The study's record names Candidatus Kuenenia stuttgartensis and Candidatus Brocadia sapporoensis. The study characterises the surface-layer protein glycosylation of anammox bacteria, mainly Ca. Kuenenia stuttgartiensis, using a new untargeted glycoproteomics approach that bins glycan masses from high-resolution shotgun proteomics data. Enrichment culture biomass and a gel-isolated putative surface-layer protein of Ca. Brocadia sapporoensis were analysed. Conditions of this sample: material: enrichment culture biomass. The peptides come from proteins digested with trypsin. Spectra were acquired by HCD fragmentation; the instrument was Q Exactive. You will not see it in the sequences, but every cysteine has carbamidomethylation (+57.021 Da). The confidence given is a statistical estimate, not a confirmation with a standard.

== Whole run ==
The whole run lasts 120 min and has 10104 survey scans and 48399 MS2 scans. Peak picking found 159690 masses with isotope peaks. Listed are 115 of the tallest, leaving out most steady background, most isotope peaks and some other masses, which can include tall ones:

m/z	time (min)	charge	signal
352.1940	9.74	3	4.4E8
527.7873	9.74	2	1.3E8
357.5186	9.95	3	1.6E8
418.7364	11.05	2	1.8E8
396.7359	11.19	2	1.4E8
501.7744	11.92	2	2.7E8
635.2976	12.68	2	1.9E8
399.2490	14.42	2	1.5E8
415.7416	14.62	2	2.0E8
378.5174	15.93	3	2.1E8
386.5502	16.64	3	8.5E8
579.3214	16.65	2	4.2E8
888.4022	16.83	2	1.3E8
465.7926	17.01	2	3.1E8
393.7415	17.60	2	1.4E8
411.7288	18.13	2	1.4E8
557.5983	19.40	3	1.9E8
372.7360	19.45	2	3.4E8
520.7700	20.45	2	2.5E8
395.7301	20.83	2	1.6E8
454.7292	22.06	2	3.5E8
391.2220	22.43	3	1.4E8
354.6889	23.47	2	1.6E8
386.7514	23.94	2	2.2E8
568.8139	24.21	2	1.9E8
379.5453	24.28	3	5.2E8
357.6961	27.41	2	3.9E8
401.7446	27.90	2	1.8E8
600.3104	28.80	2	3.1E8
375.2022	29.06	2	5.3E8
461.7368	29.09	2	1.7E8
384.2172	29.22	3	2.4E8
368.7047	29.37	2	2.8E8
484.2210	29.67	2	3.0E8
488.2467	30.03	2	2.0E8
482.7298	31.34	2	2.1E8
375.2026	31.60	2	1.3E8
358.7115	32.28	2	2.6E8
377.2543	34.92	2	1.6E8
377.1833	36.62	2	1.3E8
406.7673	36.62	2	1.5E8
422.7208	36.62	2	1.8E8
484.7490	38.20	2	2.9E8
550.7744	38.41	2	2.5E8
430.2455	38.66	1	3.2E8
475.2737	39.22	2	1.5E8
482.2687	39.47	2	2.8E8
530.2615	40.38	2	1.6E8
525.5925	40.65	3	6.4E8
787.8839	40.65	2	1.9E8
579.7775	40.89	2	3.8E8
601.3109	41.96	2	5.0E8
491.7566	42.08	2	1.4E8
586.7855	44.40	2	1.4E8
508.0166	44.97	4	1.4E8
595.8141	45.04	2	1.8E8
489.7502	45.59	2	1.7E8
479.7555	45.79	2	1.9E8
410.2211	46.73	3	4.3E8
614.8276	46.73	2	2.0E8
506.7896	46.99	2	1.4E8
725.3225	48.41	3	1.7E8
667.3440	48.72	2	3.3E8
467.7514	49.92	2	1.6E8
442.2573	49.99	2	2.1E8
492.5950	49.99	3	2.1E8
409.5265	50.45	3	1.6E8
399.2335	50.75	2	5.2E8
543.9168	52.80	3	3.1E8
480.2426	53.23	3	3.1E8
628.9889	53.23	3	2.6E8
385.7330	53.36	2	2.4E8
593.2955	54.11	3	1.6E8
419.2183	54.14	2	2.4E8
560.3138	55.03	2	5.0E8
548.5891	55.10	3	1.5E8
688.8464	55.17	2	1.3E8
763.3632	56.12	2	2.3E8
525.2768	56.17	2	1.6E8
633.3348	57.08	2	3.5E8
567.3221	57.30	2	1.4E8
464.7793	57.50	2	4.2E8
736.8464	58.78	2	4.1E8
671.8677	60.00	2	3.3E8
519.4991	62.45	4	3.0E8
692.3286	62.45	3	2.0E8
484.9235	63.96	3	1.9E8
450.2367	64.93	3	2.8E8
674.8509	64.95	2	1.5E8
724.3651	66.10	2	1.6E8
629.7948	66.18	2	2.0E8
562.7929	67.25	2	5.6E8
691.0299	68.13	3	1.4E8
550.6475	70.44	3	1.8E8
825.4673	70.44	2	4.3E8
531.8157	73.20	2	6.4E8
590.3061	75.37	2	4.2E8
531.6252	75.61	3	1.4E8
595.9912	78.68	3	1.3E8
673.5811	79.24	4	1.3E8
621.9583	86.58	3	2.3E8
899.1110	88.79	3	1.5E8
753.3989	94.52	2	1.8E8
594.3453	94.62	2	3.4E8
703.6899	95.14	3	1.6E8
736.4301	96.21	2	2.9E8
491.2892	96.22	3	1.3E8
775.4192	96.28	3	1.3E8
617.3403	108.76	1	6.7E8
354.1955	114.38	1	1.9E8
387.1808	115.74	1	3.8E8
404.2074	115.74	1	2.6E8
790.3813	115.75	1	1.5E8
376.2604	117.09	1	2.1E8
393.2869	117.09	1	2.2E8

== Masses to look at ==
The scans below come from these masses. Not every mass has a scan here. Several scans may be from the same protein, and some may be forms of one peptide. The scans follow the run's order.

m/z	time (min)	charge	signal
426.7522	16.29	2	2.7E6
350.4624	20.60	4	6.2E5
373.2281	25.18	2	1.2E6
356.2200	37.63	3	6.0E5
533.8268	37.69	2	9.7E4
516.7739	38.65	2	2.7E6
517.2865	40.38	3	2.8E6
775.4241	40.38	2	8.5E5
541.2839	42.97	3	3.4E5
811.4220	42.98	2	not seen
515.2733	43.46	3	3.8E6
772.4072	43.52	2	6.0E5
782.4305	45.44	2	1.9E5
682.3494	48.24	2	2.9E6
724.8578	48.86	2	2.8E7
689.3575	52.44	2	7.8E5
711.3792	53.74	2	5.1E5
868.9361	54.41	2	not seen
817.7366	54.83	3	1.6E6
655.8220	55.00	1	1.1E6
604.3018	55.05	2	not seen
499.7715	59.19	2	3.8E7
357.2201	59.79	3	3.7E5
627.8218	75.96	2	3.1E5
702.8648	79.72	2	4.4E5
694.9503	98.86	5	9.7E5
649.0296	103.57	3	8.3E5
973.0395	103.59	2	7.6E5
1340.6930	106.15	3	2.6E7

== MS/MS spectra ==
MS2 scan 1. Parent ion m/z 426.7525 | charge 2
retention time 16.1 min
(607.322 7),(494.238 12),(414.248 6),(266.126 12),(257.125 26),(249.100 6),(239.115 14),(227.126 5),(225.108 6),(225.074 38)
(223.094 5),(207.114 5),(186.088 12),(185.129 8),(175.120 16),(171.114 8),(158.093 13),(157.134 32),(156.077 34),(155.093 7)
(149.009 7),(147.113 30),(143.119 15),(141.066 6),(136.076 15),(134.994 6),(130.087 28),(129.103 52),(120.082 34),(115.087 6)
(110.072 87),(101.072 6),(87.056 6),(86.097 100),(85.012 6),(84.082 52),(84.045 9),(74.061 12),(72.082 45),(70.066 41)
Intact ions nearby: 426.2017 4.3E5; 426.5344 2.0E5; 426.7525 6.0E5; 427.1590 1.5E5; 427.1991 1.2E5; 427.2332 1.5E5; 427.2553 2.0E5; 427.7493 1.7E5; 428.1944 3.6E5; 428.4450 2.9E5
Matches: {"HQLDLVK": 0.98}
Protein: Trigger factor (tig, Q1PW16, Kuenenia stuttgartiensis)
Fragment matches: immonium L/I (86.097); immonium H (110.072); immonium K-NH3 (84.082); y1-H2O+ (129.103); immonium V (72.082); y1+ (147.113); y1-NH3+ (130.087); b2+ (266.126); b4+ (494.238); immonium Q-NH3 (84.045); b5+ (607.322); immonium Q (101.072); b2-NH3+ (249.100)

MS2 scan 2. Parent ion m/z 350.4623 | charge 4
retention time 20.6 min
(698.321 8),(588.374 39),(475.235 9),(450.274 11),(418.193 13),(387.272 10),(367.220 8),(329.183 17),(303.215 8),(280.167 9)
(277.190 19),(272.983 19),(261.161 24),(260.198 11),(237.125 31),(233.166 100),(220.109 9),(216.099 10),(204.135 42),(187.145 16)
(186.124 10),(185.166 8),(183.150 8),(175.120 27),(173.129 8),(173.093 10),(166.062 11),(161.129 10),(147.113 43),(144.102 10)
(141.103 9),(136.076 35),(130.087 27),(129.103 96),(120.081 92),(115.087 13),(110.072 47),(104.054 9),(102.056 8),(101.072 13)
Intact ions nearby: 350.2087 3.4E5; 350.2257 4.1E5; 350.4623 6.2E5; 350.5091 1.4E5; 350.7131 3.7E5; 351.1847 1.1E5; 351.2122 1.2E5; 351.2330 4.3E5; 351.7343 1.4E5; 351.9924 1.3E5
Matches: unidentified

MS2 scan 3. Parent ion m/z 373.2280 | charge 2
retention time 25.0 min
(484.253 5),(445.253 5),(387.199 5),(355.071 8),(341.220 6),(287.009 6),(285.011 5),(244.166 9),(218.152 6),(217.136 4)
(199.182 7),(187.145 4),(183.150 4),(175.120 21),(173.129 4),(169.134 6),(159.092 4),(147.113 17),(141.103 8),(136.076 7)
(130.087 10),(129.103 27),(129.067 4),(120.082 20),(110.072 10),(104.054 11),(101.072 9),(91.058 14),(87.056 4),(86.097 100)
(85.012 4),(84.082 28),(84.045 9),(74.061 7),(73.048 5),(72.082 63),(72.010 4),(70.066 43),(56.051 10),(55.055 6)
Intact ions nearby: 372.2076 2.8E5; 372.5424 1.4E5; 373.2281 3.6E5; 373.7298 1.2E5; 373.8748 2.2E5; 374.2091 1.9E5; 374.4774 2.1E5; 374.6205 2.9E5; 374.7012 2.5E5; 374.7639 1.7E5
Matches: not identified

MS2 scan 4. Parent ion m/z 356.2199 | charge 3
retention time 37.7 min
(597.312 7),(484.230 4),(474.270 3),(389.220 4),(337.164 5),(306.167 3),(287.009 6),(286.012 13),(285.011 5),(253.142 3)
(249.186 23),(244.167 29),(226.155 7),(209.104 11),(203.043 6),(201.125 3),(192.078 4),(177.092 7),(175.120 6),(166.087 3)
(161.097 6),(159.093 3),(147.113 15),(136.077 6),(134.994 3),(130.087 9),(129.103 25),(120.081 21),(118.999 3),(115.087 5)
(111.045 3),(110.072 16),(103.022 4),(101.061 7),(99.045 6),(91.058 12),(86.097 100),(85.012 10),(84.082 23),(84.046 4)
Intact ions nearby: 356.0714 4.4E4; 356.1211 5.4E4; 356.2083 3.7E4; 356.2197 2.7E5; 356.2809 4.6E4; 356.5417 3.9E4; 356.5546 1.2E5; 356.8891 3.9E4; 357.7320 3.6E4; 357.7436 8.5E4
Matches: {"IAHQFLIPK": 0.90}
Protein: Lon protease (lon_2, A0A2C9CFE4, Kuenenia stuttgartiensis)
Fragment matches: immonium L/I (86.097); y2+ (244.167); y1-H2O+ (129.103); immonium K-NH3 (84.082); immonium F (120.081); immonium H (110.072); y1+ (147.113); internal-AH (209.104); y1-NH3+ (130.087); b5+ (597.312); y2-H2O+ (226.155); internal-AHQ (337.164); internal-QFL (389.220); internal-AHQF (484.230); immonium Q-NH3 (84.046)

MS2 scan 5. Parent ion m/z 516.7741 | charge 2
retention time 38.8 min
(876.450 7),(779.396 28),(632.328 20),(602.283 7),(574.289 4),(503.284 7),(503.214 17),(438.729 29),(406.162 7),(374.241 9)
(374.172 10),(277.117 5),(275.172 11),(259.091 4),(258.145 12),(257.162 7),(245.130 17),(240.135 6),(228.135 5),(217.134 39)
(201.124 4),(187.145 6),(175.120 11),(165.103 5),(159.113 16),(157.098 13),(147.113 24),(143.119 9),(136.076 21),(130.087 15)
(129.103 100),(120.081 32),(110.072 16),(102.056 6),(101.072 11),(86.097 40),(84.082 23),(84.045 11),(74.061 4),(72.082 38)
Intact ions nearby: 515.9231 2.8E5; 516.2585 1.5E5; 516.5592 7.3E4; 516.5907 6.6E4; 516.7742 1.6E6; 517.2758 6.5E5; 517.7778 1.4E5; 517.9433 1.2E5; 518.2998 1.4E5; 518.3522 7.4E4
Matches: {"GVPFEEVQK": 0.99}
Protein: Trigger factor (tig, Q1PW16, Kuenenia stuttgartiensis)
Fragment matches: a2+ (129.103); internal-PF-CO (217.134); immonium V (72.082); immonium F (120.081); y7++ (438.729); y6+ (779.396); y1+ (147.113); immonium K-NH3 (84.082); y5+ (632.328); internal-PFEE (503.214); internal-PF (245.130); y1-NH3+ (130.087); b2+ (157.098); y2-NH3+ (258.145); immonium E-H2O (84.045); immonium Q (101.072); y2+ (275.172); internal-PFE (374.172); y3+ (374.241); internal-PFEEV (602.283); internal-FEE (406.162); y4+ (503.284); y2-H2O+ (257.162); y7+ (876.450); immonium E (102.056); internal-VQ (228.135); internal-FE (277.117)

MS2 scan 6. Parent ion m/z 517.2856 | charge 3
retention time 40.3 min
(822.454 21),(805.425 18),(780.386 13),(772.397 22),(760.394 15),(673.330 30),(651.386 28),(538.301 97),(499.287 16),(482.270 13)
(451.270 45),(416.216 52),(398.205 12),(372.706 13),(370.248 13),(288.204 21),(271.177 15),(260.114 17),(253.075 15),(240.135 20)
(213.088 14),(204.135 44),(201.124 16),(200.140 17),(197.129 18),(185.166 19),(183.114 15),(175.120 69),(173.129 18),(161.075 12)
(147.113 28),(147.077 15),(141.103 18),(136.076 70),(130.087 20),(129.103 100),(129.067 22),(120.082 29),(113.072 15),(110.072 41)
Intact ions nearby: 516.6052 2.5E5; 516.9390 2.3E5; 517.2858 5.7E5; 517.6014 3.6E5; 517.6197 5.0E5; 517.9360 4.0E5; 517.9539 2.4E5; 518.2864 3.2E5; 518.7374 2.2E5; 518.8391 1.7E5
Matches: {"KQLETQGNLSYLR": 0.99}
Protein: Trigger factor (tig, Q1PW16, Kuenenia stuttgartiensis)
Fragment matches: y4+ (538.301); immonium Y (136.076); y1+ (175.120); y3+ (451.270); b2-H2O++ (120.082); y5+ (651.386); y7+ (822.454); y2+ (288.204); b2-NH3+ (240.135); y7-NH3+ (805.425); internal-LS-CO (173.129); internal-LS (201.124); b4+ (499.287); internal-LS-H2O (183.114); y2-NH3+ (271.177); b3+ (370.248)

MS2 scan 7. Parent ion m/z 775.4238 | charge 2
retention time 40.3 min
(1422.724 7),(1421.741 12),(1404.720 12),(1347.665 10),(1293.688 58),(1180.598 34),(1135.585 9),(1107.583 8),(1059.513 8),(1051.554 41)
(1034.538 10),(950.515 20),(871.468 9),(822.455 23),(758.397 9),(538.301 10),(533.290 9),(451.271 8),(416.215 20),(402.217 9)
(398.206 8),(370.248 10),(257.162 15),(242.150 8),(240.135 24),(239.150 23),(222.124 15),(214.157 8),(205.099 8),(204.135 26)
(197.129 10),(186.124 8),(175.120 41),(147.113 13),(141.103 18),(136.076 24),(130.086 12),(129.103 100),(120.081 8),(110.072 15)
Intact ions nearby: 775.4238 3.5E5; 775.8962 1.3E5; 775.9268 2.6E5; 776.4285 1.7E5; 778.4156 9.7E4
Same neutral mass as scan 6, at another charge and at about the same time. Recurring here: that scan's b3+, y1+, y3+, y4+ and y7+.
Matches: {"KQLETQGNLSYLR": 0.99}
Protein: Trigger factor (tig, Q1PW16, Kuenenia stuttgartiensis)
Fragment matches: y11+ (1293.688); y9+ (1051.554); y1+ (175.120); y10+ (1180.598); immonium Y (136.076); b2-NH3+ (240.135); b2-H2O+ (239.150); y7+ (822.455); y8+ (950.515); b2+ (257.162); y12-NH3+ (1404.720); y12+ (1421.741); y4+ (538.301); b3+ (370.248); y9-NH3+ (1034.538); internal-QL-CO (214.157); internal-QL (242.150); y3+ (451.271)

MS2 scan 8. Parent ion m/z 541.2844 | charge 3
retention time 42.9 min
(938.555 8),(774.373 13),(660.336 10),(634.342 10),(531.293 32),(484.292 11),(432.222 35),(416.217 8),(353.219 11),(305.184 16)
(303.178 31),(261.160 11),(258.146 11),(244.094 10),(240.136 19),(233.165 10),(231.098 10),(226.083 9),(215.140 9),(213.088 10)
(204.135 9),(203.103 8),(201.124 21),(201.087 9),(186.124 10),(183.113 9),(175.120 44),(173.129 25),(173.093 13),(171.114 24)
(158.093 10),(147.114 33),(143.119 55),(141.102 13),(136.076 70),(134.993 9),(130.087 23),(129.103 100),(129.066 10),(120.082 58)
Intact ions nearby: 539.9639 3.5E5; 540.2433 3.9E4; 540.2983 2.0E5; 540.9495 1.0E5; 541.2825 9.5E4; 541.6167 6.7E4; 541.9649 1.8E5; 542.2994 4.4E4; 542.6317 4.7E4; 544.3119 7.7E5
Matches: {"EKIFVTENEVEQR picked at isotope +1": 0.99}
Protein: Trigger factor (tig, Q1PW16, Kuenenia stuttgartiensis)
Fragment matches: immonium F (120.082); y1+ (175.120); y3+ (432.222); y4+ (531.293); y2+ (303.178); b2-H2O+ (240.136); y6+ (774.373); b3-H2O+ (353.219); b2+ (258.146); y5+ (660.336); y1-NH3+ (158.093)

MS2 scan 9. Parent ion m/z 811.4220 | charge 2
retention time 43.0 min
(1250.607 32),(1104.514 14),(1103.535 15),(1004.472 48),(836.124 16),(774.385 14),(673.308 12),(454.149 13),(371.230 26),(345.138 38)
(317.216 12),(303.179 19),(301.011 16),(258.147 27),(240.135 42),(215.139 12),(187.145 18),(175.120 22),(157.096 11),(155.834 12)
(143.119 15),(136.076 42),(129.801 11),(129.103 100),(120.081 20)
Matches: {"EKIFVTENEVEQR picked at isotope +1": 0.99}
Protein: Trigger factor (tig, Q1PW16, Kuenenia stuttgartiensis)
Fragment matches: y8+ (1004.472); b2-H2O+ (240.135); y10+ (1250.607); b2+ (258.147); b3+ (371.230); y1+ (175.120); immonium F (120.081); y2+ (303.179); y9+ (1103.535); y6+ (774.385)

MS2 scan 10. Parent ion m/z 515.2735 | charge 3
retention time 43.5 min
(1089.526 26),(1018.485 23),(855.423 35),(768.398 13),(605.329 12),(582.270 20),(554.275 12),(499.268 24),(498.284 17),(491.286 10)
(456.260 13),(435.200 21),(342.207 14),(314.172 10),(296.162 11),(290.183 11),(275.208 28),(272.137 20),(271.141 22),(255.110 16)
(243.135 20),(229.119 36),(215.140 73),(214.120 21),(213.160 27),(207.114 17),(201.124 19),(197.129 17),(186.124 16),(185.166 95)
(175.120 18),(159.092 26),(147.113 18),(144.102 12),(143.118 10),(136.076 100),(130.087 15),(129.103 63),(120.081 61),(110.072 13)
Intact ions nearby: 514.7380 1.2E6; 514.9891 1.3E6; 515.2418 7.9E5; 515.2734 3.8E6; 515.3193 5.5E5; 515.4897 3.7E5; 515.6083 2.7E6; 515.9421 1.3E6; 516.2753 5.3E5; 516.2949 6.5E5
Matches: {"IVEIAYSYNTDKK": 0.99}
Protein: Trigger factor (tig, Q1PW16, Kuenenia stuttgartiensis)
Fragment matches: immonium Y (136.076); a2+ (185.166); internal-EI-CO (215.140); y1-H2O+ (129.103); internal-VE (229.119); y7+ (855.423); y2+ (275.208); b2+ (213.160); y9+ (1089.526); y8+ (1018.485); internal-EI (243.135); internal-VE-CO (201.124); y1+ (147.113); y1-NH3+ (130.087); b3+ (342.207); y6+ (768.398); y5+ (605.329); internal-EIA-H2O (296.162); internal-EIA (314.172); y4+ (491.286)

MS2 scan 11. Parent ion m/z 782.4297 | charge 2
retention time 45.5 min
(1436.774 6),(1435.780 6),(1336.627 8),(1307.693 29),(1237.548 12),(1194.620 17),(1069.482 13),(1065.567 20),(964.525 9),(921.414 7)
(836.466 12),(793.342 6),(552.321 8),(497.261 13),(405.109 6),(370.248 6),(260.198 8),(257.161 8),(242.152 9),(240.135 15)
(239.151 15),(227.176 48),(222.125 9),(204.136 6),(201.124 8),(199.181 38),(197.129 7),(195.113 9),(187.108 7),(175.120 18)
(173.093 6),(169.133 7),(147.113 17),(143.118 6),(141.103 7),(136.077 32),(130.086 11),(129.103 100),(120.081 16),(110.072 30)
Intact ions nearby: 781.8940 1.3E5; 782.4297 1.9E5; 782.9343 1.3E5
Matches: no reliable match

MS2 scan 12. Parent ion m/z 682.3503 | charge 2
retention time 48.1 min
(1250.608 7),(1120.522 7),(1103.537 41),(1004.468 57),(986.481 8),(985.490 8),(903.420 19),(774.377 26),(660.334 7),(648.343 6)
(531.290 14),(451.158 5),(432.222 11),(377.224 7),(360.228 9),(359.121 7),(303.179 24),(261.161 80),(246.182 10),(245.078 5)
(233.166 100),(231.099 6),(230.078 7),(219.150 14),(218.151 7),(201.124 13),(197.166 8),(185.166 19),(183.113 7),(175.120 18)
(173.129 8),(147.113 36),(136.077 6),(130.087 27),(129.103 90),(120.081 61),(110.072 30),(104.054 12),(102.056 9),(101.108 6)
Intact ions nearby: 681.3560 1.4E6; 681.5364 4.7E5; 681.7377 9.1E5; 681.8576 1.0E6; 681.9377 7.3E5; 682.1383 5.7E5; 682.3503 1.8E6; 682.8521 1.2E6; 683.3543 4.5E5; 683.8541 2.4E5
Matches: {"IFVTENEVEQR": 0.99}
Protein: Trigger factor (tig, Q1PW16, Kuenenia stuttgartiensis)
Fragment matches: a2+ (233.166); b2+ (261.161); immonium F (120.081); y8+ (1004.468); y9+ (1103.537); y6+ (774.377); y2+ (303.179); y7+ (903.420); y1+ (175.120); y4+ (531.290); internal-VT (201.124); y3+ (432.222); immonium E (102.056); b3+ (360.228); internal-VT-CO (173.129); y5+ (660.334); y10+ (1250.608); internal-VT-H2O (183.113); internal-TE (231.099)

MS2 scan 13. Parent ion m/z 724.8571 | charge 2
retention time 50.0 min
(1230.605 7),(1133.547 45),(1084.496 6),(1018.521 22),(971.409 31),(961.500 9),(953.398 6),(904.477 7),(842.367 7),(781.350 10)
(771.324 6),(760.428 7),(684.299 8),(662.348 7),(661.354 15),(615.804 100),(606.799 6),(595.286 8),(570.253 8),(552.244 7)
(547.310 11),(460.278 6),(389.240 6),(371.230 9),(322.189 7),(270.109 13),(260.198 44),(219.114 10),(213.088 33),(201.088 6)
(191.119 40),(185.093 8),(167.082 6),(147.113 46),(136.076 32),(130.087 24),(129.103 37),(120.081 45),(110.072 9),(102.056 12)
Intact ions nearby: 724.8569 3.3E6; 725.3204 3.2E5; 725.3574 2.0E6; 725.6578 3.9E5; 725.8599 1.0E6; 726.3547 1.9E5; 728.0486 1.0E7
Matches: {"DINPASPEYTVSR": 0.55, "anything else": 0.45}
Protein: Lon protease (lon_2, A0A2C9CFE4, Kuenenia stuttgartiensis), if the peptide is right
Fragment matches: immonium Y (136.076); immonium E (102.056)

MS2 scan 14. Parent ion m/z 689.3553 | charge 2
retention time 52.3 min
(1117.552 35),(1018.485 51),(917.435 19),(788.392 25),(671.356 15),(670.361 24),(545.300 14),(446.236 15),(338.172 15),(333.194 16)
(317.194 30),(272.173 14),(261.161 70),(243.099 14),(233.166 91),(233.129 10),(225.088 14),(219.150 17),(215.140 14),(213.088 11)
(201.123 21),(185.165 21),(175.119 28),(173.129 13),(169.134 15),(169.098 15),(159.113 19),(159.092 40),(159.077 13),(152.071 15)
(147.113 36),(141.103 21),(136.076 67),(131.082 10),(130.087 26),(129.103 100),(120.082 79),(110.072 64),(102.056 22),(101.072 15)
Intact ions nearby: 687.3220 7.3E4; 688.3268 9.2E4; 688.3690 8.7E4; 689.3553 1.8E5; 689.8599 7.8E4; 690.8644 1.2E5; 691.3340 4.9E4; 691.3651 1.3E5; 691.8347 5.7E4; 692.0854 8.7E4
Compared with scan 12, the neutral mass is about 14.01 Da heavier. Shared peaks include that scan's b2+ and y1+. Shifted by that mass: that scan's y3+ to 446.236, y6+ to 788.392, y7+ to 917.435, y8+ to 1018.485, y9+ to 1117.552.
Matches: {"IFVTENEVE[Methyl]QR": 0.70, "IFVTENEVEQR[Methyl]": 0.10, "anything else": 0.20}
Protein: Trigger factor (tig, Q1PW16, Kuenenia stuttgartiensis), if the peptide is right
Fragment matches (best match): a2+ (233.166); immonium F (120.082); b2+ (261.161); y8+ (1018.485); y9+ (1117.552); y1+ (175.119); y6+ (788.392); immonium E (102.056); y7+ (917.435); immonium Q (101.072); y3+ (446.236)

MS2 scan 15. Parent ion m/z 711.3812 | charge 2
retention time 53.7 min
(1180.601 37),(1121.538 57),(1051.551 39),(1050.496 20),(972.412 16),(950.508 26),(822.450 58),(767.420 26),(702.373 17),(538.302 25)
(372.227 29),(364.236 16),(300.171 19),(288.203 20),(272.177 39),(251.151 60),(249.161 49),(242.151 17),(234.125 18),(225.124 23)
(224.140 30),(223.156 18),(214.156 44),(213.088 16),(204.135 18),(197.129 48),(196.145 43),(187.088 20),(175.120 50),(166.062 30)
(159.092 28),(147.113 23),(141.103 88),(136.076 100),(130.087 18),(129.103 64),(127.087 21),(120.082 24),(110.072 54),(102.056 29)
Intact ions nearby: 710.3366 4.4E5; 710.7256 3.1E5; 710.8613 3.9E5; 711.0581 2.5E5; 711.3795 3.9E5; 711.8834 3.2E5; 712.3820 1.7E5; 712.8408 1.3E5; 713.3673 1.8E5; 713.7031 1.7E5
Compared with scan 7, this peptide measures about 128.09 Da lighter. Shared peaks include scan 7's y1+, y4+, y7+, y8+, y9+ and y10+.
Matches: {"QLETQGNLSYLR": 0.90}
Protein: Trigger factor (tig, Q1PW16, Kuenenia stuttgartiensis)
Fragment matches: immonium Y (136.076); y7+ (822.450); y1+ (175.120); a2+ (214.156); y9+ (1051.551); y10+ (1180.601); b2-H2O+ (224.140); immonium E (102.056); y8+ (950.508); y4+ (538.302); b2-NH3+ (225.124); y2+ (288.203); b2+ (242.151); precursor-H2O++ (702.373)

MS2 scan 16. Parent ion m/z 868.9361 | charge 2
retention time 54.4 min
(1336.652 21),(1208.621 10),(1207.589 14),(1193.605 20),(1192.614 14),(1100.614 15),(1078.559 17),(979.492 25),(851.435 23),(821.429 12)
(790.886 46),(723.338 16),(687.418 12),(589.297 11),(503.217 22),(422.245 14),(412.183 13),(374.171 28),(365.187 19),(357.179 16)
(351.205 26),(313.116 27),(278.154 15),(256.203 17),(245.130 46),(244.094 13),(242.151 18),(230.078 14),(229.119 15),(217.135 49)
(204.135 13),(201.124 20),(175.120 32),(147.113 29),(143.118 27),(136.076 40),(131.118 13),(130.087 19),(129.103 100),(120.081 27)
Against scan 5, this peptide measures about 704.32 Da heavier. The peaks in common include scan 5's y1+. Shifted by that mass, divided by the ion's charge: that scan's y2+ to 979.492 (y8+ here), y3+ to 1078.559 (y9+ here), y5+ to 1336.652 (y11+ here), y7++ to 790.886 (y13++ here).
Matches: {"GVPFEEVQKQTESMK": 0.99}
Protein: Trigger factor (tig, Q1PW16, Kuenenia stuttgartiensis)
Fragment matches: a2+ (129.103); y13++ (790.886); y1+ (147.113); internal-PFE (374.171); immonium F (120.081); y8+ (979.492); y7+ (851.435); internal-PFEE (503.217); y11+ (1336.652); y1-NH3+ (130.087); y3+ (365.187); y9+ (1078.559); internal-EVQ (357.179); y6+ (723.338); y2+ (278.154)

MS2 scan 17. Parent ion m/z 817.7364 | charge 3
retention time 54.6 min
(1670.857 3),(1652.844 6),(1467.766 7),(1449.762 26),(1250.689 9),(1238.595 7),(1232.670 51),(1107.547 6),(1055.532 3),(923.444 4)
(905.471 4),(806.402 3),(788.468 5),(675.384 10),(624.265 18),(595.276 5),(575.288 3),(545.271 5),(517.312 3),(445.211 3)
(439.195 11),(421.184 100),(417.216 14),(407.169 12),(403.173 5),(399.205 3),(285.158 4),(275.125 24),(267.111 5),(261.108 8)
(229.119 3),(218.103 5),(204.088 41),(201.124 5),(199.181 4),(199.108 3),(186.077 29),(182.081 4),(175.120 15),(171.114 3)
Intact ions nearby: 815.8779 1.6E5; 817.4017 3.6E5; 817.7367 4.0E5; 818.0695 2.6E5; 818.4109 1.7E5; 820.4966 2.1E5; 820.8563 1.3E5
Matches: none found

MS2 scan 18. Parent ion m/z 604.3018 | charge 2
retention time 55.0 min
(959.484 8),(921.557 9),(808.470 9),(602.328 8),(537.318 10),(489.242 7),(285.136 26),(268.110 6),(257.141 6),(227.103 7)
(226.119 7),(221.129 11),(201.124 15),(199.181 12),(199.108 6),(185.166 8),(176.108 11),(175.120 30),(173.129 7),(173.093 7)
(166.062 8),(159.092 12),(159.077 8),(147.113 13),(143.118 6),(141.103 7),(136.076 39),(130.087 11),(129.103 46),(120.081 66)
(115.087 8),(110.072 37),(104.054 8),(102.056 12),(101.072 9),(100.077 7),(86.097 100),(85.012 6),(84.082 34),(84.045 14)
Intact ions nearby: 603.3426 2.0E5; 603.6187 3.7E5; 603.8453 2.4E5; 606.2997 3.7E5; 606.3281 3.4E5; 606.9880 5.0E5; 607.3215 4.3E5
Matches: {"FTDELLQADR": 0.90}
Protein: Cache domain-containing protein (kuste2703, Q1Q793, Kuenenia stuttgartiensis)
Fragment matches: immonium L/I (86.097); immonium F (120.081); y1+ (175.120); immonium E-H2O (84.045); immonium E (102.056); a2+ (221.129); immonium Q (101.072); y8+ (959.484); y5+ (602.328); y4+ (489.242)

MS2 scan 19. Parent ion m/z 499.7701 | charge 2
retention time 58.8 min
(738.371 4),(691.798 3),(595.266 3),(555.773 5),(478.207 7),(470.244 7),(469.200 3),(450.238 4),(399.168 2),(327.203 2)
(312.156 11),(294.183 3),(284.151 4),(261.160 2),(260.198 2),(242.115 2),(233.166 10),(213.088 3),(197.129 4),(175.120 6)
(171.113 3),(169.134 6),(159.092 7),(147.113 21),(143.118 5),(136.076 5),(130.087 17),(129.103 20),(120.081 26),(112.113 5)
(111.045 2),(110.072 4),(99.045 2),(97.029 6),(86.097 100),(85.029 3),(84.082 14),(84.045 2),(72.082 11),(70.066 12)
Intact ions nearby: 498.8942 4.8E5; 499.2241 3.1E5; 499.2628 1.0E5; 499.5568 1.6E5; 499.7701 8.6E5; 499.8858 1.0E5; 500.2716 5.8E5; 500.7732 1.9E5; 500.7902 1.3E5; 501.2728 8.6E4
Matches: unassigned

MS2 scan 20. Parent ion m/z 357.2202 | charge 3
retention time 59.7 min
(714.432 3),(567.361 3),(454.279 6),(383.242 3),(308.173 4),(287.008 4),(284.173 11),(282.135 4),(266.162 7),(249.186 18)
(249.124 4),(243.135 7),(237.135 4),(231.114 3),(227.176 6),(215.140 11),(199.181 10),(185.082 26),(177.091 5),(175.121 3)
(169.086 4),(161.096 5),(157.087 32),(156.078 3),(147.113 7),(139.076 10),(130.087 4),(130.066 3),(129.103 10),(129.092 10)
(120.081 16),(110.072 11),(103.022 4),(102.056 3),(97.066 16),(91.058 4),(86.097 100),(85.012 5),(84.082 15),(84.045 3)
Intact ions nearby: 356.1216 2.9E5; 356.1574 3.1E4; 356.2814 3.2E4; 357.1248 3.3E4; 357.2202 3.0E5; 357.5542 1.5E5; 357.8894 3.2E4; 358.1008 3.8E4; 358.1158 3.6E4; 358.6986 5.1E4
Matches: {"ILEFLAVHK": 0.99}
Protein: Lon protease (lon_2, A0A2C9CFE4, Kuenenia stuttgartiensis)
Fragment matches: immonium L/I (86.097); immonium F (120.081); immonium K-NH3 (84.082); internal-LE-CO (215.140); y2+ (284.173); immonium H (110.072); y1-H2O+ (129.103); a2+ (199.181); y2-H2O+ (266.162); internal-LE (243.135); y1+ (147.113); b2+ (227.176); y4+ (454.279); y1-NH3+ (130.087); internal-VH (237.135); internal-AVH (308.173); immonium E-H2O (84.045); y3+ (383.242); immonium E (102.056); y6+ (714.432); y5+ (567.361)

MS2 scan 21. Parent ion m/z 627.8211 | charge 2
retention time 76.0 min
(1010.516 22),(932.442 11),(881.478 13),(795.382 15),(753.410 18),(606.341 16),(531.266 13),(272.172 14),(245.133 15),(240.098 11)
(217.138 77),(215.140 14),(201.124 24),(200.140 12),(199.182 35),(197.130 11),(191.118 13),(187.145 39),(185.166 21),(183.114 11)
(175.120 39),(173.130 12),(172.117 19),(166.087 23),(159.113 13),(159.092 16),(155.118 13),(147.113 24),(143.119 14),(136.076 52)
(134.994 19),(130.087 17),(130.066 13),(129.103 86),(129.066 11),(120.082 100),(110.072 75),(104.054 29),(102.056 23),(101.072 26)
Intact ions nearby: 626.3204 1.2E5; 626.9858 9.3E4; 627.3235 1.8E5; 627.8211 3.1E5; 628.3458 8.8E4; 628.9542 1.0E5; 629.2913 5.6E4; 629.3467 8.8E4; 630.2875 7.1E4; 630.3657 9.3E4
Matches: {"MIEQFGNIFR": 0.99}
Protein: Protein translocase subunit SecY (secY, A0A1V6M1J2, Candidatus Brocadia)
Fragment matches: immonium F (120.082); a2+ (217.138); y1+ (175.120); immonium M (104.054); immonium Q (101.072); immonium E (102.056); y8+ (1010.516); y6+ (753.410); y5+ (606.341); b2+ (245.133); y7+ (881.478)

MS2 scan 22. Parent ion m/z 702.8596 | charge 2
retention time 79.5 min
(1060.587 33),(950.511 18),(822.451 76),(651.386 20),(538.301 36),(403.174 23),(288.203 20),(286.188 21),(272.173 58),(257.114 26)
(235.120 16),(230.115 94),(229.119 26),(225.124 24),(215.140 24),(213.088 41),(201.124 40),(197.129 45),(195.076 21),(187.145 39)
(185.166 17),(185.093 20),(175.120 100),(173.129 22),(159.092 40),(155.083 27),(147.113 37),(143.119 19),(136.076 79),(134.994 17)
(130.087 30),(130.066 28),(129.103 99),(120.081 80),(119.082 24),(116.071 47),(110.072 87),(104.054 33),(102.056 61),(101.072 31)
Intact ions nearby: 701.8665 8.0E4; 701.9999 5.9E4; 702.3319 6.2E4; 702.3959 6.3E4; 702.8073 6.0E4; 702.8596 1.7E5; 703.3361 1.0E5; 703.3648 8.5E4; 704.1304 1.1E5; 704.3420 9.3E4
Relative to scan 15, the neutral mass is about 17.04 Da lighter. The peaks in common include scan 15's y1+, y2+, y4+, y7+ and y8+.
Matches: {"[Gln->pyro-Glu]-QLETQGNLSYLR": 0.99}
Protein: Trigger factor (tig, Q1PW16, Kuenenia stuttgartiensis)
Fragment matches: y1+ (175.120); immonium Y (136.076); y7+ (822.451); immonium E (102.056); a2+ (197.129); y4+ (538.301); immonium Q (101.072); b2+ (225.124); y5+ (651.386); y2+ (288.203); y8+ (950.511)

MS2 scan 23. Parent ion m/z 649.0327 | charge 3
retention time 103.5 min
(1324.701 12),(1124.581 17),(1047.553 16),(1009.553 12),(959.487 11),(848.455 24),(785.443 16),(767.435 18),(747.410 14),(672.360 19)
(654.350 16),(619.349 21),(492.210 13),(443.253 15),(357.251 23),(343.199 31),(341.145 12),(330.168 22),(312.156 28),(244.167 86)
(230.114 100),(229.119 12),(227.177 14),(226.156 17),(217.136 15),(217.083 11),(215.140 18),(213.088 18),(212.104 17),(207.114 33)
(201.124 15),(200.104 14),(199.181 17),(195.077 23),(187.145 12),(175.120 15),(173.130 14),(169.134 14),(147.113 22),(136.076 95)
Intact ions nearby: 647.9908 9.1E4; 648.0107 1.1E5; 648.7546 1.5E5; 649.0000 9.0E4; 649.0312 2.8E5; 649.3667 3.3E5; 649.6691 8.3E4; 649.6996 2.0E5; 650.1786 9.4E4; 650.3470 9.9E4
Matches: {"TQILDTLLAQTQFDLPK": 0.90}
Protein: Trigger factor (tig, Q1PW16, Kuenenia stuttgartiensis)
Fragment matches: b2+ (230.114); y2+ (244.167); b3+ (343.199); internal-LDT-H2O (312.156); y7+ (848.455); y3+ (357.251); internal-LDT (330.168); y1+ (147.113); y5+ (619.349); b6+ (672.360); internal-TL (215.140); b2-NH3+ (213.088); b7-H2O+ (767.435); y2-H2O+ (226.156); internal-IL-CO (199.181); b2-H2O+ (212.104); b6-H2O+ (654.350); b7+ (785.443); y9+ (1047.553); internal-LD-CO (201.124); internal-ILDT (443.253); internal-AQ (200.104); y6+ (747.410); internal-IL (227.177); internal-TQFD (492.210); internal-TL-CO (187.145); internal-LD (229.119); y8-NH3+ (959.487); internal-DT (217.083)

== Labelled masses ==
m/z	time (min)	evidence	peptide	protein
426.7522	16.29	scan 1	HQLDLVK	tig
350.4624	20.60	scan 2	not assigned	-
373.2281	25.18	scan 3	not assigned	-
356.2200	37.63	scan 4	IAHQFLIPK	Lon protease (A0A2C9CFE4)
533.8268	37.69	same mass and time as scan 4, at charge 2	IAHQFLIPK	Lon protease (A0A2C9CFE4)
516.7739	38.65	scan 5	GVPFEEVQK	tig
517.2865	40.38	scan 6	KQLETQGNLSYLR	tig
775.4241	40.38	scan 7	KQLETQGNLSYLR	tig
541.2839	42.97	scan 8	EKIFVTENEVEQR picked at isotope +1	tig
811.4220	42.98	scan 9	EKIFVTENEVEQR picked at isotope +1	tig
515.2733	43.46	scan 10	IVEIAYSYNTDKK	tig
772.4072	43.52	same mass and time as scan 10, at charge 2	IVEIAYSYNTDKK	tig
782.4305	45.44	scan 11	not assigned	-
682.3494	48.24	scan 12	IFVTENEVEQR	tig
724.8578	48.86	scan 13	DINPASPEYTVSR (uncertain)	Lon protease (A0A2C9CFE4), if the peptide is right
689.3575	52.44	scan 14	IFVTENEVE[Methyl]QR (uncertain)	tig, if the peptide is right
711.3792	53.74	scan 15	QLETQGNLSYLR	tig
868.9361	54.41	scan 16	GVPFEEVQKQTESMK	tig
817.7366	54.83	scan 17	not assigned	-
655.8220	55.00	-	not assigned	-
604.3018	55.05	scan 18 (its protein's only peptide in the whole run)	FTDELLQADR	Cache domain-containing protein (Q1Q793) (rests on one peptide)
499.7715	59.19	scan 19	not assigned	-
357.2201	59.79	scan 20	ILEFLAVHK	Lon protease (A0A2C9CFE4)
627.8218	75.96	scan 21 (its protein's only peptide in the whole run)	MIEQFGNIFR	secY (rests on one peptide)
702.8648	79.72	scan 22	[Gln->pyro-Glu]-QLETQGNLSYLR	tig
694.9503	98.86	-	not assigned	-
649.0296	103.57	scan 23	TQILDTLLAQTQFDLPK	tig
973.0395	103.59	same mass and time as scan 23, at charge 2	TQILDTLLAQTQFDLPK	tig
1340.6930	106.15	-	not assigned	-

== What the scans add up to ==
- Scans 1, 5, 6, 7, 8, 9, 10, 12, 15, 16, 22 and 23: 9 peptides of Trigger factor (tig, Q1PW16, Kuenenia stuttgartiensis). These scans cover residues 294-310, 324-330, 332-346, 370-395 and 399-411 of its 435 residues. Scan 14 may belong here too.
- Scans 4 and 20: 2 peptides of Lon protease (lon_2, A0A2C9CFE4, Kuenenia stuttgartiensis). These scans cover residues 355-363 and 523-531 of its 796 residues. Scan 13 may belong here too.